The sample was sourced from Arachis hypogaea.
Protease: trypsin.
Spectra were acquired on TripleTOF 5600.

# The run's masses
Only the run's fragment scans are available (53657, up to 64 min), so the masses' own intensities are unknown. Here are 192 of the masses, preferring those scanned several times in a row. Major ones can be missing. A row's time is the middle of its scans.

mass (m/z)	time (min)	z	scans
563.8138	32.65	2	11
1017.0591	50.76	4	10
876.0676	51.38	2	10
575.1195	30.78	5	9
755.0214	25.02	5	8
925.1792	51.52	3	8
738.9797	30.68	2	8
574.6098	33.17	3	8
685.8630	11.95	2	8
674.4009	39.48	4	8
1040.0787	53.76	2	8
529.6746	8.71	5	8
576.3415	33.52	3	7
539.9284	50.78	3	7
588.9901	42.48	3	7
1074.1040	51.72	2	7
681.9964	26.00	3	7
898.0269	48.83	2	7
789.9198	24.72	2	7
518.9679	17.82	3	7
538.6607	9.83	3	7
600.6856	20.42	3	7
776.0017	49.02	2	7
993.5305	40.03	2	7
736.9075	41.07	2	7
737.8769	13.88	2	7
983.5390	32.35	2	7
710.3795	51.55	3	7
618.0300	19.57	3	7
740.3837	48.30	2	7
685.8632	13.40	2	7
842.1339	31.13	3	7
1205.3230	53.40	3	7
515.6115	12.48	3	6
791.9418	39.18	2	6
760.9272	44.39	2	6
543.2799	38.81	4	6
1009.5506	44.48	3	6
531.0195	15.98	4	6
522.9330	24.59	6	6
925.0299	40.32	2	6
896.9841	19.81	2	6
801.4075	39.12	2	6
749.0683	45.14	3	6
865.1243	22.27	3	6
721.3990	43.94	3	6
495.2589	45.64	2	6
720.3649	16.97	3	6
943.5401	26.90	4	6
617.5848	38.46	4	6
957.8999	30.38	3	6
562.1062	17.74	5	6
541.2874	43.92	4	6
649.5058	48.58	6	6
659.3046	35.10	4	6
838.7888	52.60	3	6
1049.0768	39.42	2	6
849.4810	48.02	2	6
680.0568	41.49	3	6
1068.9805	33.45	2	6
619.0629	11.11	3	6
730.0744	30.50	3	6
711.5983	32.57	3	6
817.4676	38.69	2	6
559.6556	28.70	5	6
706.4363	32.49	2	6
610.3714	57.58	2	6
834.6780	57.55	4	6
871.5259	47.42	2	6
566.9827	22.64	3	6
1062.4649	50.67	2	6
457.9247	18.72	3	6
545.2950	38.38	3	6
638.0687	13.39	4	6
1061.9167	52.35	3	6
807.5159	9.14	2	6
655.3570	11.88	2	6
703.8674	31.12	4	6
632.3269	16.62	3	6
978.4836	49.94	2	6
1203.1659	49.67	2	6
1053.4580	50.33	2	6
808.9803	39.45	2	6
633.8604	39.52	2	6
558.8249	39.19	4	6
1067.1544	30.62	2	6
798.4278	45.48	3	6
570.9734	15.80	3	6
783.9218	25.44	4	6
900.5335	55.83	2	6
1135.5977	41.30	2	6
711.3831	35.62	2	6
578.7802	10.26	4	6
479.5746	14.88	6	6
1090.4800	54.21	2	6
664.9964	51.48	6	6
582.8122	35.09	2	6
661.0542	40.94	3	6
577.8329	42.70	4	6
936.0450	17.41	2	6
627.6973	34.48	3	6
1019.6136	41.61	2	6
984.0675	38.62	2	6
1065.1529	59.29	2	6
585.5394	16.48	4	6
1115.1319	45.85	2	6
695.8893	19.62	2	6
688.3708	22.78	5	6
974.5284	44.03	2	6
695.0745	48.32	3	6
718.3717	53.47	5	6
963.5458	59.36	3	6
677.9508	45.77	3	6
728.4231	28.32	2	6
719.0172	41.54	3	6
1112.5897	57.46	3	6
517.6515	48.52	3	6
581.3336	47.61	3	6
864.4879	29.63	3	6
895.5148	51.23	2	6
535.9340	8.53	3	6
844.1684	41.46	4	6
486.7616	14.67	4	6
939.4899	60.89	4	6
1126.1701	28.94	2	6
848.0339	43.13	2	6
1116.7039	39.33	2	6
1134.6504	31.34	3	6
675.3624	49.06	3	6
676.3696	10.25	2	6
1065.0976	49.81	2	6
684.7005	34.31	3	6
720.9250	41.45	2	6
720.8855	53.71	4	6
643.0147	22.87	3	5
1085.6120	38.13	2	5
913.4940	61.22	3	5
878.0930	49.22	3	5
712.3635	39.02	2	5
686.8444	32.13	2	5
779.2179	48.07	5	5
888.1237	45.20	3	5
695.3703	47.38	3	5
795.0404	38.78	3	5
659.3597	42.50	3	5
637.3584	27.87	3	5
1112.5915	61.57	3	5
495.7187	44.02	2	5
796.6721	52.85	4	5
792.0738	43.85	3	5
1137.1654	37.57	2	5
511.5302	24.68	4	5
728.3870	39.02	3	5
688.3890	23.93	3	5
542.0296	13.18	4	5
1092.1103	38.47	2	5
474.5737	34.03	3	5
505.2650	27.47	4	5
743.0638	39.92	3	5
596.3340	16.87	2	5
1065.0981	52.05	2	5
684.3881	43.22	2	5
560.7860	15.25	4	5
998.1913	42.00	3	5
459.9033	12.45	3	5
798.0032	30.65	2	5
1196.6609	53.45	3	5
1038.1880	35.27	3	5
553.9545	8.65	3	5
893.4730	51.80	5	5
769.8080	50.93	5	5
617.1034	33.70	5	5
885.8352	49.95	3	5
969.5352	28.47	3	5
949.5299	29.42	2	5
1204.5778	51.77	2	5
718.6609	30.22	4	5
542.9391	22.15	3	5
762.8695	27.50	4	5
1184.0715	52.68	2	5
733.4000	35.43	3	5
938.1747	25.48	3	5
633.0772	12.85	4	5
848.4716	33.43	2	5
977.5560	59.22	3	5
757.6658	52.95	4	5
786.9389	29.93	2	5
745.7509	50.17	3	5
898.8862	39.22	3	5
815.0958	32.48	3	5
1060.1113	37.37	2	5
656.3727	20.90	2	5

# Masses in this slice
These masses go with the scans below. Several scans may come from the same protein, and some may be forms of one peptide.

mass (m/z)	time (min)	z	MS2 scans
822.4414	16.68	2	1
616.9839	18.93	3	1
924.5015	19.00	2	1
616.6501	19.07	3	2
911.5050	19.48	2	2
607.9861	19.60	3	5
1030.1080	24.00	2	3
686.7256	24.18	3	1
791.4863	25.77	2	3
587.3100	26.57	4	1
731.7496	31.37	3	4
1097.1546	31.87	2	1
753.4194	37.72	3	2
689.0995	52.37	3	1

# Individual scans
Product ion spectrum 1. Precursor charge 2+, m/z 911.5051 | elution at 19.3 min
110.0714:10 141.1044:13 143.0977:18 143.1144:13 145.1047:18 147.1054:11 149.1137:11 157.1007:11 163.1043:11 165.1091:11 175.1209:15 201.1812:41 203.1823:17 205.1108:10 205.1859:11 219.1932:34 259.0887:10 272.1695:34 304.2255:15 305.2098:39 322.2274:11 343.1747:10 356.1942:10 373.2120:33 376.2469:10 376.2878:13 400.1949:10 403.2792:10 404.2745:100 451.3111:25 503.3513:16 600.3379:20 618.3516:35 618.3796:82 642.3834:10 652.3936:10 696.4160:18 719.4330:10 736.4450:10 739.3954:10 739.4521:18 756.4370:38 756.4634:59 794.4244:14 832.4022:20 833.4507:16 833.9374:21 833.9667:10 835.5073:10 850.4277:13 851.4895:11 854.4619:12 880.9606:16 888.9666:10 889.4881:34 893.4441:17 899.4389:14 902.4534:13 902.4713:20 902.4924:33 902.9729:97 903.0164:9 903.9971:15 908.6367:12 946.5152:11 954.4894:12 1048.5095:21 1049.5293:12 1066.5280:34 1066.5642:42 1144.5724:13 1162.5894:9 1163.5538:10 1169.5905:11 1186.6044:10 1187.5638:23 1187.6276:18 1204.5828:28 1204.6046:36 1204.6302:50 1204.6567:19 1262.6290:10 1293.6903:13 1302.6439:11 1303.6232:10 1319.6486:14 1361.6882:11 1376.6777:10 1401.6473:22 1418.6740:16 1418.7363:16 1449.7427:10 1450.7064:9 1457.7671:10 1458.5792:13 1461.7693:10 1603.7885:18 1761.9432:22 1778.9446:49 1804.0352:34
Peaks accounted for: 175.12 y1, 373.21 y3, 756.44 y6, 1204.60 y10, 1319.65 y11, 404.27 b1, 503.35 b2, 618.38 b3, 719.43 b4, 1066.53 b7, 1293.69 b9, 1449.74 b10, 356.19 y3-NH3, 854.46 y7-NH3, 1186.60 y10-H2O, 1187.56 y10-NH3, 1048.51 b7-H2O, 1162.59 b8-H2O, 1163.55 b8-NH3, 376.29 a1, 902.49 parent-H2O^2+, 902.97 parent-NH3^2+, 305.21 tag ion
Top candidate: [+304.2054]-VVDTMTDNLRPTR, 0.99
Protein: Pyruvate kinase (Ahy_B09g098675, A0A444XSJ2)

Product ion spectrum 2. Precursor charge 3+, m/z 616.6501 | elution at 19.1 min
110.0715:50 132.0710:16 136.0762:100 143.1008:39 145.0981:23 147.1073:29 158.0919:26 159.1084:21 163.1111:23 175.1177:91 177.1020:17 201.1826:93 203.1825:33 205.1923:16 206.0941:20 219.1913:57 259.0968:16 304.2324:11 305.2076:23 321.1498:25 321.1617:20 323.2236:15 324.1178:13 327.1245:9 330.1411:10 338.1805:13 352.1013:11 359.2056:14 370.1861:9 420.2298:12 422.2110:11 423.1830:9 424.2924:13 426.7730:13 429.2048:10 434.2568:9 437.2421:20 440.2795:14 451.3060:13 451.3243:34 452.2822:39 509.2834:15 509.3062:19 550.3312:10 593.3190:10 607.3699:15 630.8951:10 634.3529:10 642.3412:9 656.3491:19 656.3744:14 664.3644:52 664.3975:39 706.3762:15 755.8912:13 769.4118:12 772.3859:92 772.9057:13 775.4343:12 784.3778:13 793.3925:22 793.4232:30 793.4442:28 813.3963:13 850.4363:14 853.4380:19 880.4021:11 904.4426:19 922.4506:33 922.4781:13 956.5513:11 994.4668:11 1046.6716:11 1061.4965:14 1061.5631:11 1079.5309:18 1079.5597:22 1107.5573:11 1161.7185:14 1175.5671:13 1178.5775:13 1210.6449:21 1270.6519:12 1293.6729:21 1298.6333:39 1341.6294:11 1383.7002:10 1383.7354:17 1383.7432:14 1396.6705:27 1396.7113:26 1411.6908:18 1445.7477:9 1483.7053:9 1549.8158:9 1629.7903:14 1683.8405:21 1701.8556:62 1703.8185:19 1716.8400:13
Peaks accounted for: 175.12 y1, 338.18 y2, 437.24 y3, 550.33 y4, 664.36 y6, 793.42 y7, 922.45 y8, 1396.71 y12, 452.28 b1, 509.31 b2, 656.37 b3, 1298.63 b9, 706.38 b10^2+, 755.89 b11^2+, 158.09 y1-NH3, 321.15 y2-NH3, 420.23 y3-NH3, 904.44 y8-H2O, 1175.57 y10-NH3, 424.29 a1, 136.08 imm. Y
Top candidate: [+304.2054]-FGFNREEGGIVYR, 0.99
Protein: 1,4-alpha-glucan-branching enzyme 1, chloroplastic/amyloplastic (Ahy_A08g037742, A0A445BRM6)

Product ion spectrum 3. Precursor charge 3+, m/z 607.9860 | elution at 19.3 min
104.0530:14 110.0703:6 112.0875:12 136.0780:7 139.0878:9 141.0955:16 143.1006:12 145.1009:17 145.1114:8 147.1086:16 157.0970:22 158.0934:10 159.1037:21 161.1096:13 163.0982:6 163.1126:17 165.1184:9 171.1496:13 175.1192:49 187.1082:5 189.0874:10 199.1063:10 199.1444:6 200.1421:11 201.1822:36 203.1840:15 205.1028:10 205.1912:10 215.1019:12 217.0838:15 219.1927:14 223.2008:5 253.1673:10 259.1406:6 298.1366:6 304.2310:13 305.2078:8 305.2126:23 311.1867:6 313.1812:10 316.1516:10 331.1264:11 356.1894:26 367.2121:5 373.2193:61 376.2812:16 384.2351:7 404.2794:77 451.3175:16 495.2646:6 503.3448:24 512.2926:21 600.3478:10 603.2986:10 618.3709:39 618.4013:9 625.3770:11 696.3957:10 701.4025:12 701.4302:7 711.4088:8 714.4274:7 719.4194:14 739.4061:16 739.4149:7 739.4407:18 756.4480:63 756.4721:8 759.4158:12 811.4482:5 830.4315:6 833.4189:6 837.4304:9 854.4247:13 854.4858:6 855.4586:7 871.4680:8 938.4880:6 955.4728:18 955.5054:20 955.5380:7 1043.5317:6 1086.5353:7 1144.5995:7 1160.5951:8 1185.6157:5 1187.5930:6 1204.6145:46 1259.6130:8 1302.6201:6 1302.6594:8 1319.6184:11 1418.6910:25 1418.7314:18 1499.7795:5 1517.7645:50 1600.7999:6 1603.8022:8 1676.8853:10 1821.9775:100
The same neutral mass as scan 1, at another charge and at about the same time. Recurring here: that scan's b1, b2, b3, b4, y1, y3, y6 and y10.
Peaks accounted for: 175.12 y1, 373.22 y3, 756.45 y6, 871.47 y7, 1204.61 y10, 1319.62 y11, 1418.69 y12, 404.28 b1, 503.34 b2, 618.37 b3, 719.42 b4, 158.09 y1-NH3, 259.14 y2-NH3, 356.19 y3-NH3, 512.29 y4-NH3, 625.38 y5-NH3, 739.41 y6-NH3, 955.51 y8-NH3, 1086.54 y9-NH3, 1187.59 y10-NH3, 1302.62 y11-NH3, 701.40 b4-H2O, 376.28 a1, 1821.98 parent, 384.24 internal NLR, 104.05 imm. M, 112.09 imm. R-NH3, 305.21 tag ion
Top candidate: [+304.2054]-VVDTMTDNLRPTR, 0.99
Protein: Pyruvate kinase (Ahy_B09g098675, A0A444XSJ2)

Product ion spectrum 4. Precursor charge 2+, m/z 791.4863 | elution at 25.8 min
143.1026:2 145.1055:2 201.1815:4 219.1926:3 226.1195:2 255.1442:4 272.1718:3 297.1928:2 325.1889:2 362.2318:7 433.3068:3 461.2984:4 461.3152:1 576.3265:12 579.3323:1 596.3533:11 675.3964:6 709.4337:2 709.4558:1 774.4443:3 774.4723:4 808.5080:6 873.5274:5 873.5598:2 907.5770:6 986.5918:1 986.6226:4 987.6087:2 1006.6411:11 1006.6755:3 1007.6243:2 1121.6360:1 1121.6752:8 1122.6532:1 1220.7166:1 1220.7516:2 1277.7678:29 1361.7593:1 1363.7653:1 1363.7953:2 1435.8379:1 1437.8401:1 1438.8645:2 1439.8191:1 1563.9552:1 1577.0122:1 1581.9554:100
Peaks accounted for: 272.17 y2, 596.35 y6, 709.43 y7, 808.51 y8, 907.58 y9, 1006.64 y10, 1121.68 y11, 1220.75 y12, 362.23 b1, 461.30 b2, 576.33 b3, 675.40 b4, 774.47 b5, 873.53 b6, 986.62 b7, 255.14 y2-NH3, 579.33 y6-NH3, 433.31 a2, 1581.96 parent, 226.12 internal PAG, 325.19 internal PAGV
Top candidate: [+304.2054]-GVDVVVIPAGVPR, 0.99
Protein: malate dehydrogenase (Ahy_A10g051204, A0A445BC02)

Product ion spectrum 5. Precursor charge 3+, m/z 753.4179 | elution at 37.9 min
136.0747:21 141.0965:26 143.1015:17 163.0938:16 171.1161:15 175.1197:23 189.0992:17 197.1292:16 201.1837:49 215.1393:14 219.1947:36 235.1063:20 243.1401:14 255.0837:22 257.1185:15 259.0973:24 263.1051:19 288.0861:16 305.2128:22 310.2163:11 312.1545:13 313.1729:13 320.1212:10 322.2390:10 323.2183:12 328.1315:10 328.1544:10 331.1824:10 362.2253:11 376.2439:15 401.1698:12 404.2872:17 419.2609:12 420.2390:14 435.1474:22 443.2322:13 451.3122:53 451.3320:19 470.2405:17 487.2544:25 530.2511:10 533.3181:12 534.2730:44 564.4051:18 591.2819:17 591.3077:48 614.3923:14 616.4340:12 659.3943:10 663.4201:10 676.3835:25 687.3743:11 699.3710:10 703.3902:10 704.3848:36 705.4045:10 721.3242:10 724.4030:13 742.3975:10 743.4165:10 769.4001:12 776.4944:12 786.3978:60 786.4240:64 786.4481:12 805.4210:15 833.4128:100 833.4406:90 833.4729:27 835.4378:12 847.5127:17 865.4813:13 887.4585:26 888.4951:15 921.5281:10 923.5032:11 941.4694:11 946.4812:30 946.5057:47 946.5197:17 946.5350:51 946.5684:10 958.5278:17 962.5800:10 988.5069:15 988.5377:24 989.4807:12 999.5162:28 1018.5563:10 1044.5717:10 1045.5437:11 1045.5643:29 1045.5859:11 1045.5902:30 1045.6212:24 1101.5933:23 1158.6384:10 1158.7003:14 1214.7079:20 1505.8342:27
Peaks accounted for: 175.12 y1, 487.25 y4, 786.40 y7, 887.46 y8, 988.51 y9, 1101.59 y10, 419.26 b1, 703.39 b4, 470.24 y4-NH3, 705.40 y13-NH3^2+, 305.21 tag ion
Top candidate: [+304.2054]-NNGIELVLLTTPTTPTNR, 0.50
Protein: Uncharacterized protein (Ahy_B06g079924, A0A444YGL9), if the peptide is right

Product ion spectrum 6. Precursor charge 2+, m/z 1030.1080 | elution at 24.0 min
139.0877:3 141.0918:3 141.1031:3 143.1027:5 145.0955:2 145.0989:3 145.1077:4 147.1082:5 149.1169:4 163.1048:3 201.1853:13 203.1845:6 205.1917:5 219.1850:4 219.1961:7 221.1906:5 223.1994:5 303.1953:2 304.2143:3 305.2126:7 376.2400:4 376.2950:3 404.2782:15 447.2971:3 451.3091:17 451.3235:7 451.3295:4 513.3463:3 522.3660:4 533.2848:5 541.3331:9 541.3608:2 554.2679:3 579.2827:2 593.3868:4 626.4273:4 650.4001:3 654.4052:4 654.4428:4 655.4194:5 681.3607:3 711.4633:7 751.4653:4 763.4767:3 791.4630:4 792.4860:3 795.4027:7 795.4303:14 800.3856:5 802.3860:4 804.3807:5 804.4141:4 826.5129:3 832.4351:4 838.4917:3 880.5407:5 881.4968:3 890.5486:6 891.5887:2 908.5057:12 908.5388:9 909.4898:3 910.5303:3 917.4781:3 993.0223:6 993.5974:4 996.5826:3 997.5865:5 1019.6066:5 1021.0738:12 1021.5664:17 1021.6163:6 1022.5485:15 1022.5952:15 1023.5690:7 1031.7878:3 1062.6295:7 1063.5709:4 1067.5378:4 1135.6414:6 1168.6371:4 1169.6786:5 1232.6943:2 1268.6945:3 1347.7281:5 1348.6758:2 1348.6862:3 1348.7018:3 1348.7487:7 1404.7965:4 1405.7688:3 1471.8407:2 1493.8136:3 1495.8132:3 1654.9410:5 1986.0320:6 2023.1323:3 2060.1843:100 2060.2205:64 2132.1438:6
Peaks accounted for: 451.32 y1, 711.46 y3, 826.51 y4, 1168.64 y8, 1404.80 y10, 1654.94 y12, 404.28 b1, 541.33 b2, 890.55 b5, 1232.69 b9, 1347.73 b10, 908.54 y5-NH3, 795.43 b12-H2O^2+, 513.35 a2, 626.43 a3, 1021.07 parent-NH3^2+, 305.21 tag ion, 1021.57 parent-NH3^2+ 13C
Top candidate: [+304.2054]-VHLHVGDAVDFLK[+304.2054] with an M+1 precursor, 0.99
Protein: PABS domain-containing protein (Ahy_A08g038052, A0A445BSI1)

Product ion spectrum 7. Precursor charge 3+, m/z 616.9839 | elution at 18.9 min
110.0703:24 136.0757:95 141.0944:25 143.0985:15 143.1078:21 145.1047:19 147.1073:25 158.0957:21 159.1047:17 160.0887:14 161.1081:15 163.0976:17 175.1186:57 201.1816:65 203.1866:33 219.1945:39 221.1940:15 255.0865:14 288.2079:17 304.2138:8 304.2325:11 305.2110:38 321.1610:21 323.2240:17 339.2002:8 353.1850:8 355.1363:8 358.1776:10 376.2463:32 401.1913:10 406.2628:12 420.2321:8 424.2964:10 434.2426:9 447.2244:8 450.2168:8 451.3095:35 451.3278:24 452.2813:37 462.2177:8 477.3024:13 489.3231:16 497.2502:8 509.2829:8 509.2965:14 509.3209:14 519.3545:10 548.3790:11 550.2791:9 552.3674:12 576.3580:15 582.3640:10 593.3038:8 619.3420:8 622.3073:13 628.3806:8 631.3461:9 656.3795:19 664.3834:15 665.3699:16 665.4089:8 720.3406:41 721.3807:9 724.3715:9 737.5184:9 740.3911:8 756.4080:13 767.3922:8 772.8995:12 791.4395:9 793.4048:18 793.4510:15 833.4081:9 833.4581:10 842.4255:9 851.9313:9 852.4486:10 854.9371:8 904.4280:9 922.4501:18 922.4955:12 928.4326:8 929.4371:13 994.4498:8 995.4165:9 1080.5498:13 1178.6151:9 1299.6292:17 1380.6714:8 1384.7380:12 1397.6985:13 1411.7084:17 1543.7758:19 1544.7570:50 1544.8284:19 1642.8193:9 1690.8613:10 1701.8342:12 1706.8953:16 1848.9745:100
Compared with scan 2, this peptide measures about 1.00 Da heavier. Recurring here: scan 2's b1, b2, b3, y1, y7 and y8. Shifted by that mass, divided by the ion's charge: scan 2's b9 to 1299.63, b11^2+ to 756.41, y12 to 1397.70.
Peaks accounted for: 175.12 y1, 664.38 y6, 793.40 y7, 922.45 y8, 1397.70 y12, 452.28 b1, 509.30 b2, 656.38 b3, 593.30 b7^2+, 1299.63 b9, 756.41 b11^2+, 321.16 y2-NH3, 420.23 y3-NH3, 1380.67 y12-NH3, 628.38 a3, 136.08 imm. Y, 305.21 tag ion
Top candidate: [+304.2054]-FGFN[+0.9840]REEGGIVYR, 0.95
Protein: 1,4-alpha-glucan-branching enzyme 1, chloroplastic/amyloplastic (Ahy_A08g037742, A0A445BRM6)

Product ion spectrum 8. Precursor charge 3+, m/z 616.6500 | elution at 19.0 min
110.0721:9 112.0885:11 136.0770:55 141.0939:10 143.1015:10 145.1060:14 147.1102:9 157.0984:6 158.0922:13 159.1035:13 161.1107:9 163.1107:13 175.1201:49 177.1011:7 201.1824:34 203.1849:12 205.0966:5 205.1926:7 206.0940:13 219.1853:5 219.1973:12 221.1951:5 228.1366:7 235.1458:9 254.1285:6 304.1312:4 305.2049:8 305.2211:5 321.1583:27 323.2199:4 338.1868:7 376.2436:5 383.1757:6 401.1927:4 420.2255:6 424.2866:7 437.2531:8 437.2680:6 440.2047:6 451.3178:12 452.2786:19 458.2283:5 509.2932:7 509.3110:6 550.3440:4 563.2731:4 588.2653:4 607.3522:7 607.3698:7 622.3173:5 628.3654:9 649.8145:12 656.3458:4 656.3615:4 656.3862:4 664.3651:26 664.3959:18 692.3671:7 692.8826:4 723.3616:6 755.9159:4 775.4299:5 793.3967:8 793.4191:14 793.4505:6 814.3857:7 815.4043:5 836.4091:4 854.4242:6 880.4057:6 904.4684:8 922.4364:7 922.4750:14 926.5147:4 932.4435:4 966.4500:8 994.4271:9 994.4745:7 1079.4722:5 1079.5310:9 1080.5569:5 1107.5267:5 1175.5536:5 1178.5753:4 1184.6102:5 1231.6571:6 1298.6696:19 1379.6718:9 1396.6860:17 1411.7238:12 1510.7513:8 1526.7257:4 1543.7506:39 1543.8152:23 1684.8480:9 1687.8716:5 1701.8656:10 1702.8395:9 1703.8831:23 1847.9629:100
The same precursor as scan 2 and at about the same time. Shared peaks include that scan's b3, y1, y2, y3, y4, y6, y7 and y12.
Peaks accounted for: 175.12 y1, 338.19 y2, 437.25 y3, 550.34 y4, 607.35 y5, 664.37 y6, 793.42 y7, 922.48 y8, 1396.69 y12, 452.28 b1, 509.31 b2, 656.36 b3, 926.51 b5, 1184.61 b7, 649.81 b9^2+, 1411.72 b10, 755.92 b11^2+, 158.09 y1-NH3, 321.16 y2-NH3, 420.23 y3-NH3, 904.47 y8-H2O, 1379.67 y12-NH3, 424.29 a1, 628.37 a3, 1847.96 parent, 112.09 imm. R-NH3, 136.08 imm. Y
Top candidate: [+304.2054]-FGFNREEGGIVYR, 0.99
Protein: 1,4-alpha-glucan-branching enzyme 1, chloroplastic/amyloplastic (Ahy_A08g037742, A0A445BRM6)

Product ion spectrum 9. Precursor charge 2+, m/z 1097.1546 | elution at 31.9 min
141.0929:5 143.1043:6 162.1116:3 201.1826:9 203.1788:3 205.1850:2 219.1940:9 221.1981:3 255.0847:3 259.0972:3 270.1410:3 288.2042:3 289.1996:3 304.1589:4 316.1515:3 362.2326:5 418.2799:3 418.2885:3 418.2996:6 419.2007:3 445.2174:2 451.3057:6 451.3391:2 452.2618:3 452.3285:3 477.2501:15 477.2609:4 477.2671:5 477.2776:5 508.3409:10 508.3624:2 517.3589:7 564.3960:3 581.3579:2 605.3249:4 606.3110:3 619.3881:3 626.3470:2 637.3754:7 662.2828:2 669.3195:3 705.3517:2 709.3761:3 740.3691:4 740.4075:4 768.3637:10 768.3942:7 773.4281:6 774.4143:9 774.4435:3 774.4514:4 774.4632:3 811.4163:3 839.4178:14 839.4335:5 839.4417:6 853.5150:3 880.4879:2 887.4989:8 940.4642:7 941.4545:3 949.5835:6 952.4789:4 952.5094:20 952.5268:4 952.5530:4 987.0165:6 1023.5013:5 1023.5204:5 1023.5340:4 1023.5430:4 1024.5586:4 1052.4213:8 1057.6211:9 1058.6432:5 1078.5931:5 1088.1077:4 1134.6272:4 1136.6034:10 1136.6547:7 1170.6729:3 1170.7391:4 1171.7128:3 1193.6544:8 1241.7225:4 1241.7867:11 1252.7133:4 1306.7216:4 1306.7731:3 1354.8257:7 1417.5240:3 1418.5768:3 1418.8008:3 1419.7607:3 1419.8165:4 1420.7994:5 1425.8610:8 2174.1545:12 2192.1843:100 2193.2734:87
Peaks accounted for: 508.34 y2, 637.38 y3, 774.44 y4, 1057.62 y7, 1354.83 y10, 1425.86 y11, 362.23 b1, 477.26 b2, 605.32 b3, 768.39 b4, 839.42 b5, 952.51 b6, 1023.54 b7, 1136.60 b8, 1193.65 b9, 1306.72 b10, 1419.82 b11, 1088.11 parent-H2O^2+
Top candidate: [+304.2054]-GDQYAIALGLLHEGK[+304.2054], 0.99
Protein: 3'(2'),5'-bisphosphate nucleotidase (Ahy_B03g062042, A0A444ZSZ3)

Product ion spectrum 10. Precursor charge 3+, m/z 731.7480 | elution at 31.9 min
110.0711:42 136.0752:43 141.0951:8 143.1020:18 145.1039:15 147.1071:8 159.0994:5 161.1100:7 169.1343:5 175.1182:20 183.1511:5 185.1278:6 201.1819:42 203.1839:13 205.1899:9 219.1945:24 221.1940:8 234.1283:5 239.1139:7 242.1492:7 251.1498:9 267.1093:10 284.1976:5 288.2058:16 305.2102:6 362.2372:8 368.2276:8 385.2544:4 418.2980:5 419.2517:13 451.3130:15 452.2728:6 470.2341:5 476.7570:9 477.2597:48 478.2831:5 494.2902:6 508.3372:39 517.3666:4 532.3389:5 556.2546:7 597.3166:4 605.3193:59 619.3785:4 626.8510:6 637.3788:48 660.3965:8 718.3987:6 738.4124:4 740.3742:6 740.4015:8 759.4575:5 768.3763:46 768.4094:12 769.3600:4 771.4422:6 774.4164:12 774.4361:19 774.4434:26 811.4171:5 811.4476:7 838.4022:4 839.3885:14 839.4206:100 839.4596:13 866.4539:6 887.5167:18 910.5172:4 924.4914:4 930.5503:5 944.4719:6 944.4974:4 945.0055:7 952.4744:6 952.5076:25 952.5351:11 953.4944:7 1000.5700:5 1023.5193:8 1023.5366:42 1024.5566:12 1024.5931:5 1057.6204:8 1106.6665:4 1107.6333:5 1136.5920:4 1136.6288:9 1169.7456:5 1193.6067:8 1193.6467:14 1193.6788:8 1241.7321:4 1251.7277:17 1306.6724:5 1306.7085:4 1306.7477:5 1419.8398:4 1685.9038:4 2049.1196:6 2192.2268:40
Same neutral mass as scan 9, in a different charge state and at about the same time. Shared peaks include that scan's b8, b9, b10, b11, y2, y3, y4 and y7.
Peaks accounted for: 451.31 y1, 508.34 y2, 637.38 y3, 774.44 y4, 887.52 y5, 1057.62 y7, 1241.73 y9, 362.24 b1, 477.26 b2, 605.32 b3, 768.38 b4, 839.42 b5, 952.51 b6, 1023.54 b7, 1136.63 b8, 1193.65 b9, 1306.75 b10, 1419.84 b11, 1685.90 b13, 619.38 y3-H2O, 811.42 a5, 185.13 internal AI, 239.11 internal HE-CO, 242.15 internal ALG, 251.15 internal LH, 267.11 internal HE, 284.20 internal LGL, 110.07 imm. H, 136.08 imm. Y, 305.21 tag ion
Top candidate: [+304.2054]-GDQYAIALGLLHEGK[+304.2054], 0.99
Protein: 3'(2'),5'-bisphosphate nucleotidase (Ahy_B03g062042, A0A444ZSZ3)

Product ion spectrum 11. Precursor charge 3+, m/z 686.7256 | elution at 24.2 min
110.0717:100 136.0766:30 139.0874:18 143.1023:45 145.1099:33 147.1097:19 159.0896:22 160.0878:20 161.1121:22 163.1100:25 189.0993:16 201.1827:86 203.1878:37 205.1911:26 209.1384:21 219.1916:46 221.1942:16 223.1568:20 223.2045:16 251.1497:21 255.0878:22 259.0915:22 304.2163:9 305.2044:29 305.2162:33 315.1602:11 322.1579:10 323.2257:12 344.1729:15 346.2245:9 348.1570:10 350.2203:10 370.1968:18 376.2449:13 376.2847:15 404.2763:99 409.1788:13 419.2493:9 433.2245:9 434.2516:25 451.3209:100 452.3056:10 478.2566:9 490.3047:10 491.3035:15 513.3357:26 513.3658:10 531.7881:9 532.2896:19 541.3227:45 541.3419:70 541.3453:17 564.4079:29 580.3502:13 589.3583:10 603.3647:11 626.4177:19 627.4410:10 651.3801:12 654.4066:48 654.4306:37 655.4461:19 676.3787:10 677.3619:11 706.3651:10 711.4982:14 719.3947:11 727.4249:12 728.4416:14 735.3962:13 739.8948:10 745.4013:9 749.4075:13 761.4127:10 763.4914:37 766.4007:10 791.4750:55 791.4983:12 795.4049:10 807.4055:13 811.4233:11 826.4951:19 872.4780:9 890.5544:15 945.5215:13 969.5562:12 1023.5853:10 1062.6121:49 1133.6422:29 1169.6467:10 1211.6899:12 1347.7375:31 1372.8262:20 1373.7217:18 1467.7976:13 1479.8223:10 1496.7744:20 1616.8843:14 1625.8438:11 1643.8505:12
Peaks accounted for: 451.32 y1, 564.41 y2, 826.50 y4, 404.28 b1, 541.34 b2, 654.43 b3, 791.48 b4, 890.55 b5, 1062.61 b7, 1133.64 b8, 1347.74 b10, 376.28 a1, 513.34 a2, 626.42 a3, 763.49 a4, 350.22 internal LHV, 110.07 imm. H, 305.22 tag ion
Top candidate: [+304.2054]-VHLHVGDAVDFLK[+304.2054], 0.99
Protein: PABS domain-containing protein (Ahy_A08g038052, A0A445BSI1)

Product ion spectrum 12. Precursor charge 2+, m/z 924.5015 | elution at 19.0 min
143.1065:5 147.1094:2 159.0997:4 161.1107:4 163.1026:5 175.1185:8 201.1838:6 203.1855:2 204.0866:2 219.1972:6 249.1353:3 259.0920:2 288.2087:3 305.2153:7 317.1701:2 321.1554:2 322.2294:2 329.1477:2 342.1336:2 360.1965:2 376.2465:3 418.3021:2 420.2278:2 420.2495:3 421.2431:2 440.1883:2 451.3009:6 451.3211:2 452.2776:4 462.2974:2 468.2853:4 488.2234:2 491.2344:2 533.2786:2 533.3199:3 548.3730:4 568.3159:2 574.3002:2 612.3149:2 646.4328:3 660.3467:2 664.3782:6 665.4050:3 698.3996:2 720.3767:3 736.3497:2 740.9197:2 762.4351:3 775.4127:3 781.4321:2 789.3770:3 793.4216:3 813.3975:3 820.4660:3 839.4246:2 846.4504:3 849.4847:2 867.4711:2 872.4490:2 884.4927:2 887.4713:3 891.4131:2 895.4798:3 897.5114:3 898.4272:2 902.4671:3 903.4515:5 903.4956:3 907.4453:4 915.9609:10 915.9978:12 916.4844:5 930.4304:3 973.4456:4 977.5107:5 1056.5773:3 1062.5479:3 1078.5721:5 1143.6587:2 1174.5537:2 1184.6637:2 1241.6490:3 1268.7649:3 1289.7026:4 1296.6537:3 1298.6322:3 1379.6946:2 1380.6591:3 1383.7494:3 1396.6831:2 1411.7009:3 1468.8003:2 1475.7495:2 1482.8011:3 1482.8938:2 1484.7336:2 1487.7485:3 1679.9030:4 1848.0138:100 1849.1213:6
The same neutral mass as scan 2, at another charge and at about the same time. Shared peaks include that scan's b1, b9, y1, y6, y7 and y12.
Peaks accounted for: 175.12 y1, 664.38 y6, 793.42 y7, 1078.57 y9, 1396.68 y12, 452.28 b1, 1298.63 b9, 1411.70 b10, 321.16 y2-NH3, 420.23 y3-NH3, 775.41 y7-H2O, 1379.69 y12-NH3, 612.31 b8-H2O^2+, 915.96 parent-NH3^2+
Top candidate: [+304.2054]-FGFNREEGGIVYR, 0.90
Protein: 1,4-alpha-glucan-branching enzyme 1, chloroplastic/amyloplastic (Ahy_A08g037742, A0A445BRM6)

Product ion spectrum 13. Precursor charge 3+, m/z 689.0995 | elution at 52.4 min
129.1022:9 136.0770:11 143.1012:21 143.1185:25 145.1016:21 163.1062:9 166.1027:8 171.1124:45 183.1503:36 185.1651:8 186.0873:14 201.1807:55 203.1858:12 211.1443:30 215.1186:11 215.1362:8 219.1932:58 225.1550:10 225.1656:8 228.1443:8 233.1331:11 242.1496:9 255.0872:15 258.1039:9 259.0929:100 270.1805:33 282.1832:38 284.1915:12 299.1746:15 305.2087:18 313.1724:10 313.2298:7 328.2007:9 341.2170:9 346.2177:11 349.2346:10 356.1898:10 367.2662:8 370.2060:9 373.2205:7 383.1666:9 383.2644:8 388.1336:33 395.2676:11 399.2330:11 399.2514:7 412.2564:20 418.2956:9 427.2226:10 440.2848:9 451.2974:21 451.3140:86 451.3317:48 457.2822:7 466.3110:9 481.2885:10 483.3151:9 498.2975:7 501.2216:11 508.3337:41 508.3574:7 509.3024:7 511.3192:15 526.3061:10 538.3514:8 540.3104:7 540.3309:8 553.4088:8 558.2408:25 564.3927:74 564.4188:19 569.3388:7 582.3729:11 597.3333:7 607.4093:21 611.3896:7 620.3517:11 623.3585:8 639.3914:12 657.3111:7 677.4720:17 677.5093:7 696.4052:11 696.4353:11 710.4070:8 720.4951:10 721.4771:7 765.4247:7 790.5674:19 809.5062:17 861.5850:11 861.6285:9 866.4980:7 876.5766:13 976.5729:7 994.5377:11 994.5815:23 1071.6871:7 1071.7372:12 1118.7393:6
Peaks accounted for: 451.31 y1, 564.39 y2, 790.57 y4, 1071.74 y7, 171.11 b2, 270.18 b3, 383.26 b4, 440.28 b5, 511.32 b6, 639.39 b8, 696.41 b9, 866.50 b11, 994.58 b12, 976.57 b12-H2O, 143.12 a2, 611.39 a8, 186.09 internal AGG, 242.15 internal LGA, 341.22 internal AVLG, 356.19 internal GIGQ, 305.21 tag ion
Top candidate: VAVLGAAGGIGQPLALLIK[+304.2054], 0.99
Protein: malate dehydrogenase (Ahy_A10g051204, A0A445BC02)

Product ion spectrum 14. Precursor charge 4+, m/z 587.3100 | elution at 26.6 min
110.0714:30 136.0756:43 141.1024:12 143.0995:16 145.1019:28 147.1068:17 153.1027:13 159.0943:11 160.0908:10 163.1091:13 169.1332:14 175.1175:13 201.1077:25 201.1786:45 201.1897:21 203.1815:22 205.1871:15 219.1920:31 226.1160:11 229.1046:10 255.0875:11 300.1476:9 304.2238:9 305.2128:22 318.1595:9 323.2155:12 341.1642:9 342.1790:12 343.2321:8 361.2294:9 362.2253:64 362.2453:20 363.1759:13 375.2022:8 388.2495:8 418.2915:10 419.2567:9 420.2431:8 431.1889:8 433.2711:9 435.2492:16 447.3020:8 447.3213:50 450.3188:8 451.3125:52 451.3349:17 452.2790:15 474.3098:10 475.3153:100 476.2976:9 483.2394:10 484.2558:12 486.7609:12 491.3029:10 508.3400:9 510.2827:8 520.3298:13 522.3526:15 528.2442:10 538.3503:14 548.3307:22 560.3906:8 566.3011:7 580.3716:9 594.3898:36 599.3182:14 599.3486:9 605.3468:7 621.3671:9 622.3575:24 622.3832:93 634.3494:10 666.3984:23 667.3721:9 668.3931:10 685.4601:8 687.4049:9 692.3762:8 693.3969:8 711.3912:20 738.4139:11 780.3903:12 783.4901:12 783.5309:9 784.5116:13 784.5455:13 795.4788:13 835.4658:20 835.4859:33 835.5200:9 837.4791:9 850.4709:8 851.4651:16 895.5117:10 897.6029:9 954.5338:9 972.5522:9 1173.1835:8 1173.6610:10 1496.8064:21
Peaks accounted for: 451.31 y1, 538.35 y2, 738.41 y4, 835.49 y5, 972.55 y6, 599.32 y8^2+, 1496.81 y11, 362.23 b1, 475.32 b2, 622.38 b3, 850.47 b5, 520.33 y2-H2O, 954.53 y6-H2O, 447.32 a2, 594.39 a3, 363.18 internal PQH, 528.24 internal PMLAD, 110.07 imm. H, 305.21 tag ion
Top candidate: [+304.2054]-GLFPMLADPQHPAESK[+304.2054], 0.99
Protein: Pyruvate kinase (Ahy_B09g098675, A0A444XSJ2)

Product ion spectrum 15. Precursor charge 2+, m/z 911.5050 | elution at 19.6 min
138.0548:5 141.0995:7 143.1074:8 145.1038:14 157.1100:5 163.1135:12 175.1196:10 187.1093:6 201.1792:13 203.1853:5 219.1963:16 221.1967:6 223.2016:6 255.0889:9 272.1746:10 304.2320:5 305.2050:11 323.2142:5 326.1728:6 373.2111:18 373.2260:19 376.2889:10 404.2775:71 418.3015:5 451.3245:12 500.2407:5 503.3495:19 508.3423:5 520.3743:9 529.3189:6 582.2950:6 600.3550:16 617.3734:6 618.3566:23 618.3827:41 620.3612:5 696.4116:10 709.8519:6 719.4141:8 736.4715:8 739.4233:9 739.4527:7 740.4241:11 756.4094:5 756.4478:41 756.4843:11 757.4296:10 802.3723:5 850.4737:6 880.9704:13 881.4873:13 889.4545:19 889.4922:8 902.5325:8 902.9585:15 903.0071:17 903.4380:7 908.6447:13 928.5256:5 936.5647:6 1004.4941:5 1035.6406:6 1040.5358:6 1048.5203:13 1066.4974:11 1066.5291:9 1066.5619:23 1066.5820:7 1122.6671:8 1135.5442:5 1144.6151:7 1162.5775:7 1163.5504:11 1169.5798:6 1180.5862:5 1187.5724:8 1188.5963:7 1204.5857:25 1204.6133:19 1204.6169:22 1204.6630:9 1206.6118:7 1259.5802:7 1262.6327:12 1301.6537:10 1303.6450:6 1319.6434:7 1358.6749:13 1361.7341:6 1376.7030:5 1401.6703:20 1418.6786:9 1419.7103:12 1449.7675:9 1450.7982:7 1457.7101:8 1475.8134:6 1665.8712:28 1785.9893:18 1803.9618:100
The same precursor as scan 1 and at about the same time. Shared peaks include that scan's b2, b3, b7, b10, y1, y6, y10 and y11.
Peaks accounted for: 175.12 y1, 373.23 y3, 529.32 y4, 756.45 y6, 1204.61 y10, 1319.64 y11, 1418.68 y12, 709.85 y12^2+, 404.28 b1, 503.35 b2, 618.38 b3, 719.41 b4, 850.47 b5, 1066.53 b7, 1180.59 b8, 1449.77 b10, 157.11 y1-H2O, 739.42 y6-NH3, 1187.57 y10-NH3, 1401.67 y12-NH3, 600.36 b3-H2O, 1048.52 b7-H2O, 1162.58 b8-H2O, 1163.55 b8-NH3, 376.29 a1
Top candidate: [+304.2054]-VVDTMTDNLRPTR, 0.99
Protein: Pyruvate kinase (Ahy_B09g098675, A0A444XSJ2)

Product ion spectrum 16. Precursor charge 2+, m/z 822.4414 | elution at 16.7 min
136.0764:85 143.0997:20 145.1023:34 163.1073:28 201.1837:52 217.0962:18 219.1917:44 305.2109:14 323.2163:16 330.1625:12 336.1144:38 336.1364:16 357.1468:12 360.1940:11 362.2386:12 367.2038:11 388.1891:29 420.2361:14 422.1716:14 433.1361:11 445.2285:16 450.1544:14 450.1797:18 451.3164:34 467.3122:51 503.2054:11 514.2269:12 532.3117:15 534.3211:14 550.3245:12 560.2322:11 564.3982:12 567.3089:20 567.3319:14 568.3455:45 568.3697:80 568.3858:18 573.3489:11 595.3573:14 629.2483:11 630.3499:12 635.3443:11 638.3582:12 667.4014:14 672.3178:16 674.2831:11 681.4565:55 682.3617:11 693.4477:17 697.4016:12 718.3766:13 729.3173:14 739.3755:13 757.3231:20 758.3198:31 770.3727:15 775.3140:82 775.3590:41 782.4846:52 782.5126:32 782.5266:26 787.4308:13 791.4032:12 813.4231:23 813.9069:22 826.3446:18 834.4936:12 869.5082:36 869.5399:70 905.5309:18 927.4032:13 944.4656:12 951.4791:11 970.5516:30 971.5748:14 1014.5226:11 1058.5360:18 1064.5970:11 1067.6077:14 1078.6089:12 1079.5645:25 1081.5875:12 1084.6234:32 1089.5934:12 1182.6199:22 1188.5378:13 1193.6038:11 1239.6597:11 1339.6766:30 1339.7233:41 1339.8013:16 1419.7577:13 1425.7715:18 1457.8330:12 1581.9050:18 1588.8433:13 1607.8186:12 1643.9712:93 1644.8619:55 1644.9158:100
Peaks accounted for: 451.32 y1, 564.40 y2, 693.45 y3, 905.53 y5, 567.31 b2, 951.48 b6, 1193.60 b8
Top candidate: [+304.2054]-FDATPDEIK[+304.2054], 0.90
Protein: Small ribosomal subunit protein cS22 (Ahy_A08g040312, A0A445BZI1)

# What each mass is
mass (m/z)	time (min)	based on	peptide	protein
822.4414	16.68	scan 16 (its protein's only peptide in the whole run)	[+304.2054]-FDATPDEIK[+304.2054]	Small ribosomal subunit protein cS22 (A0A445BZI1) (rests on one peptide)
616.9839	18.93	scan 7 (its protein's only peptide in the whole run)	[+304.2054]-FGFN[+0.9840]REEGGIVYR	1,4-alpha-glucan-branching enzyme 1, chloroplastic/amyloplastic (A0A445BRM6) (rests on one peptide)
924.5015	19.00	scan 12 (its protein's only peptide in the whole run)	[+304.2054]-FGFNREEGGIVYR	1,4-alpha-glucan-branching enzyme 1, chloroplastic/amyloplastic (A0A445BRM6) (rests on one peptide)
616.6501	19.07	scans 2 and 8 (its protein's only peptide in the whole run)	[+304.2054]-FGFNREEGGIVYR	1,4-alpha-glucan-branching enzyme 1, chloroplastic/amyloplastic (A0A445BRM6) (rests on one peptide)
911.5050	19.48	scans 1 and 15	[+304.2054]-VVDTMTDNLRPTR	Pyruvate kinase (A0A444XSJ2)
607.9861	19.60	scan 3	[+304.2054]-VVDTMTDNLRPTR	Pyruvate kinase (A0A444XSJ2)
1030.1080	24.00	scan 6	[+304.2054]-VHLHVGDAVDFLK[+304.2054] with an M+1 precursor	PABS domain-containing protein (A0A445BSI1)
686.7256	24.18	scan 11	[+304.2054]-VHLHVGDAVDFLK[+304.2054]	PABS domain-containing protein (A0A445BSI1)
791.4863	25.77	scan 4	[+304.2054]-GVDVVVIPAGVPR	malate dehydrogenase (A0A445BC02)
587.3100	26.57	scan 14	[+304.2054]-GLFPMLADPQHPAESK[+304.2054]	Pyruvate kinase (A0A444XSJ2)
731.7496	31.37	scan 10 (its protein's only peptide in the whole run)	[+304.2054]-GDQYAIALGLLHEGK[+304.2054]	3'(2'),5'-bisphosphate nucleotidase (A0A444ZSZ3) (rests on one peptide)
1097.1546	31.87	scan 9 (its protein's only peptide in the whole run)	[+304.2054]-GDQYAIALGLLHEGK[+304.2054]	3'(2'),5'-bisphosphate nucleotidase (A0A444ZSZ3) (rests on one peptide)
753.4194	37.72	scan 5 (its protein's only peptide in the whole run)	[+304.2054]-NNGIELVLLTTPTTPTNR (uncertain)	Uncharacterized protein (A0A444YGL9), if the peptide is right (rests on one peptide)
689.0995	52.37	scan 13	VAVLGAAGGIGQPLALLIK[+304.2054]	malate dehydrogenase (A0A445BC02)

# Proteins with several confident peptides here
- Scans 1, 3, 14 and 15: 2 peptides of Pyruvate kinase (Ahy_B09g098675, A0A444XSJ2). These scans cover residues 328-340 and 479-494 of its 540 residues.
- Scans 4 and 13: 2 peptides of malate dehydrogenase (Ahy_A10g051204, A0A445BC02). These scans cover residues 97-115 and 162-174 of its 413 residues.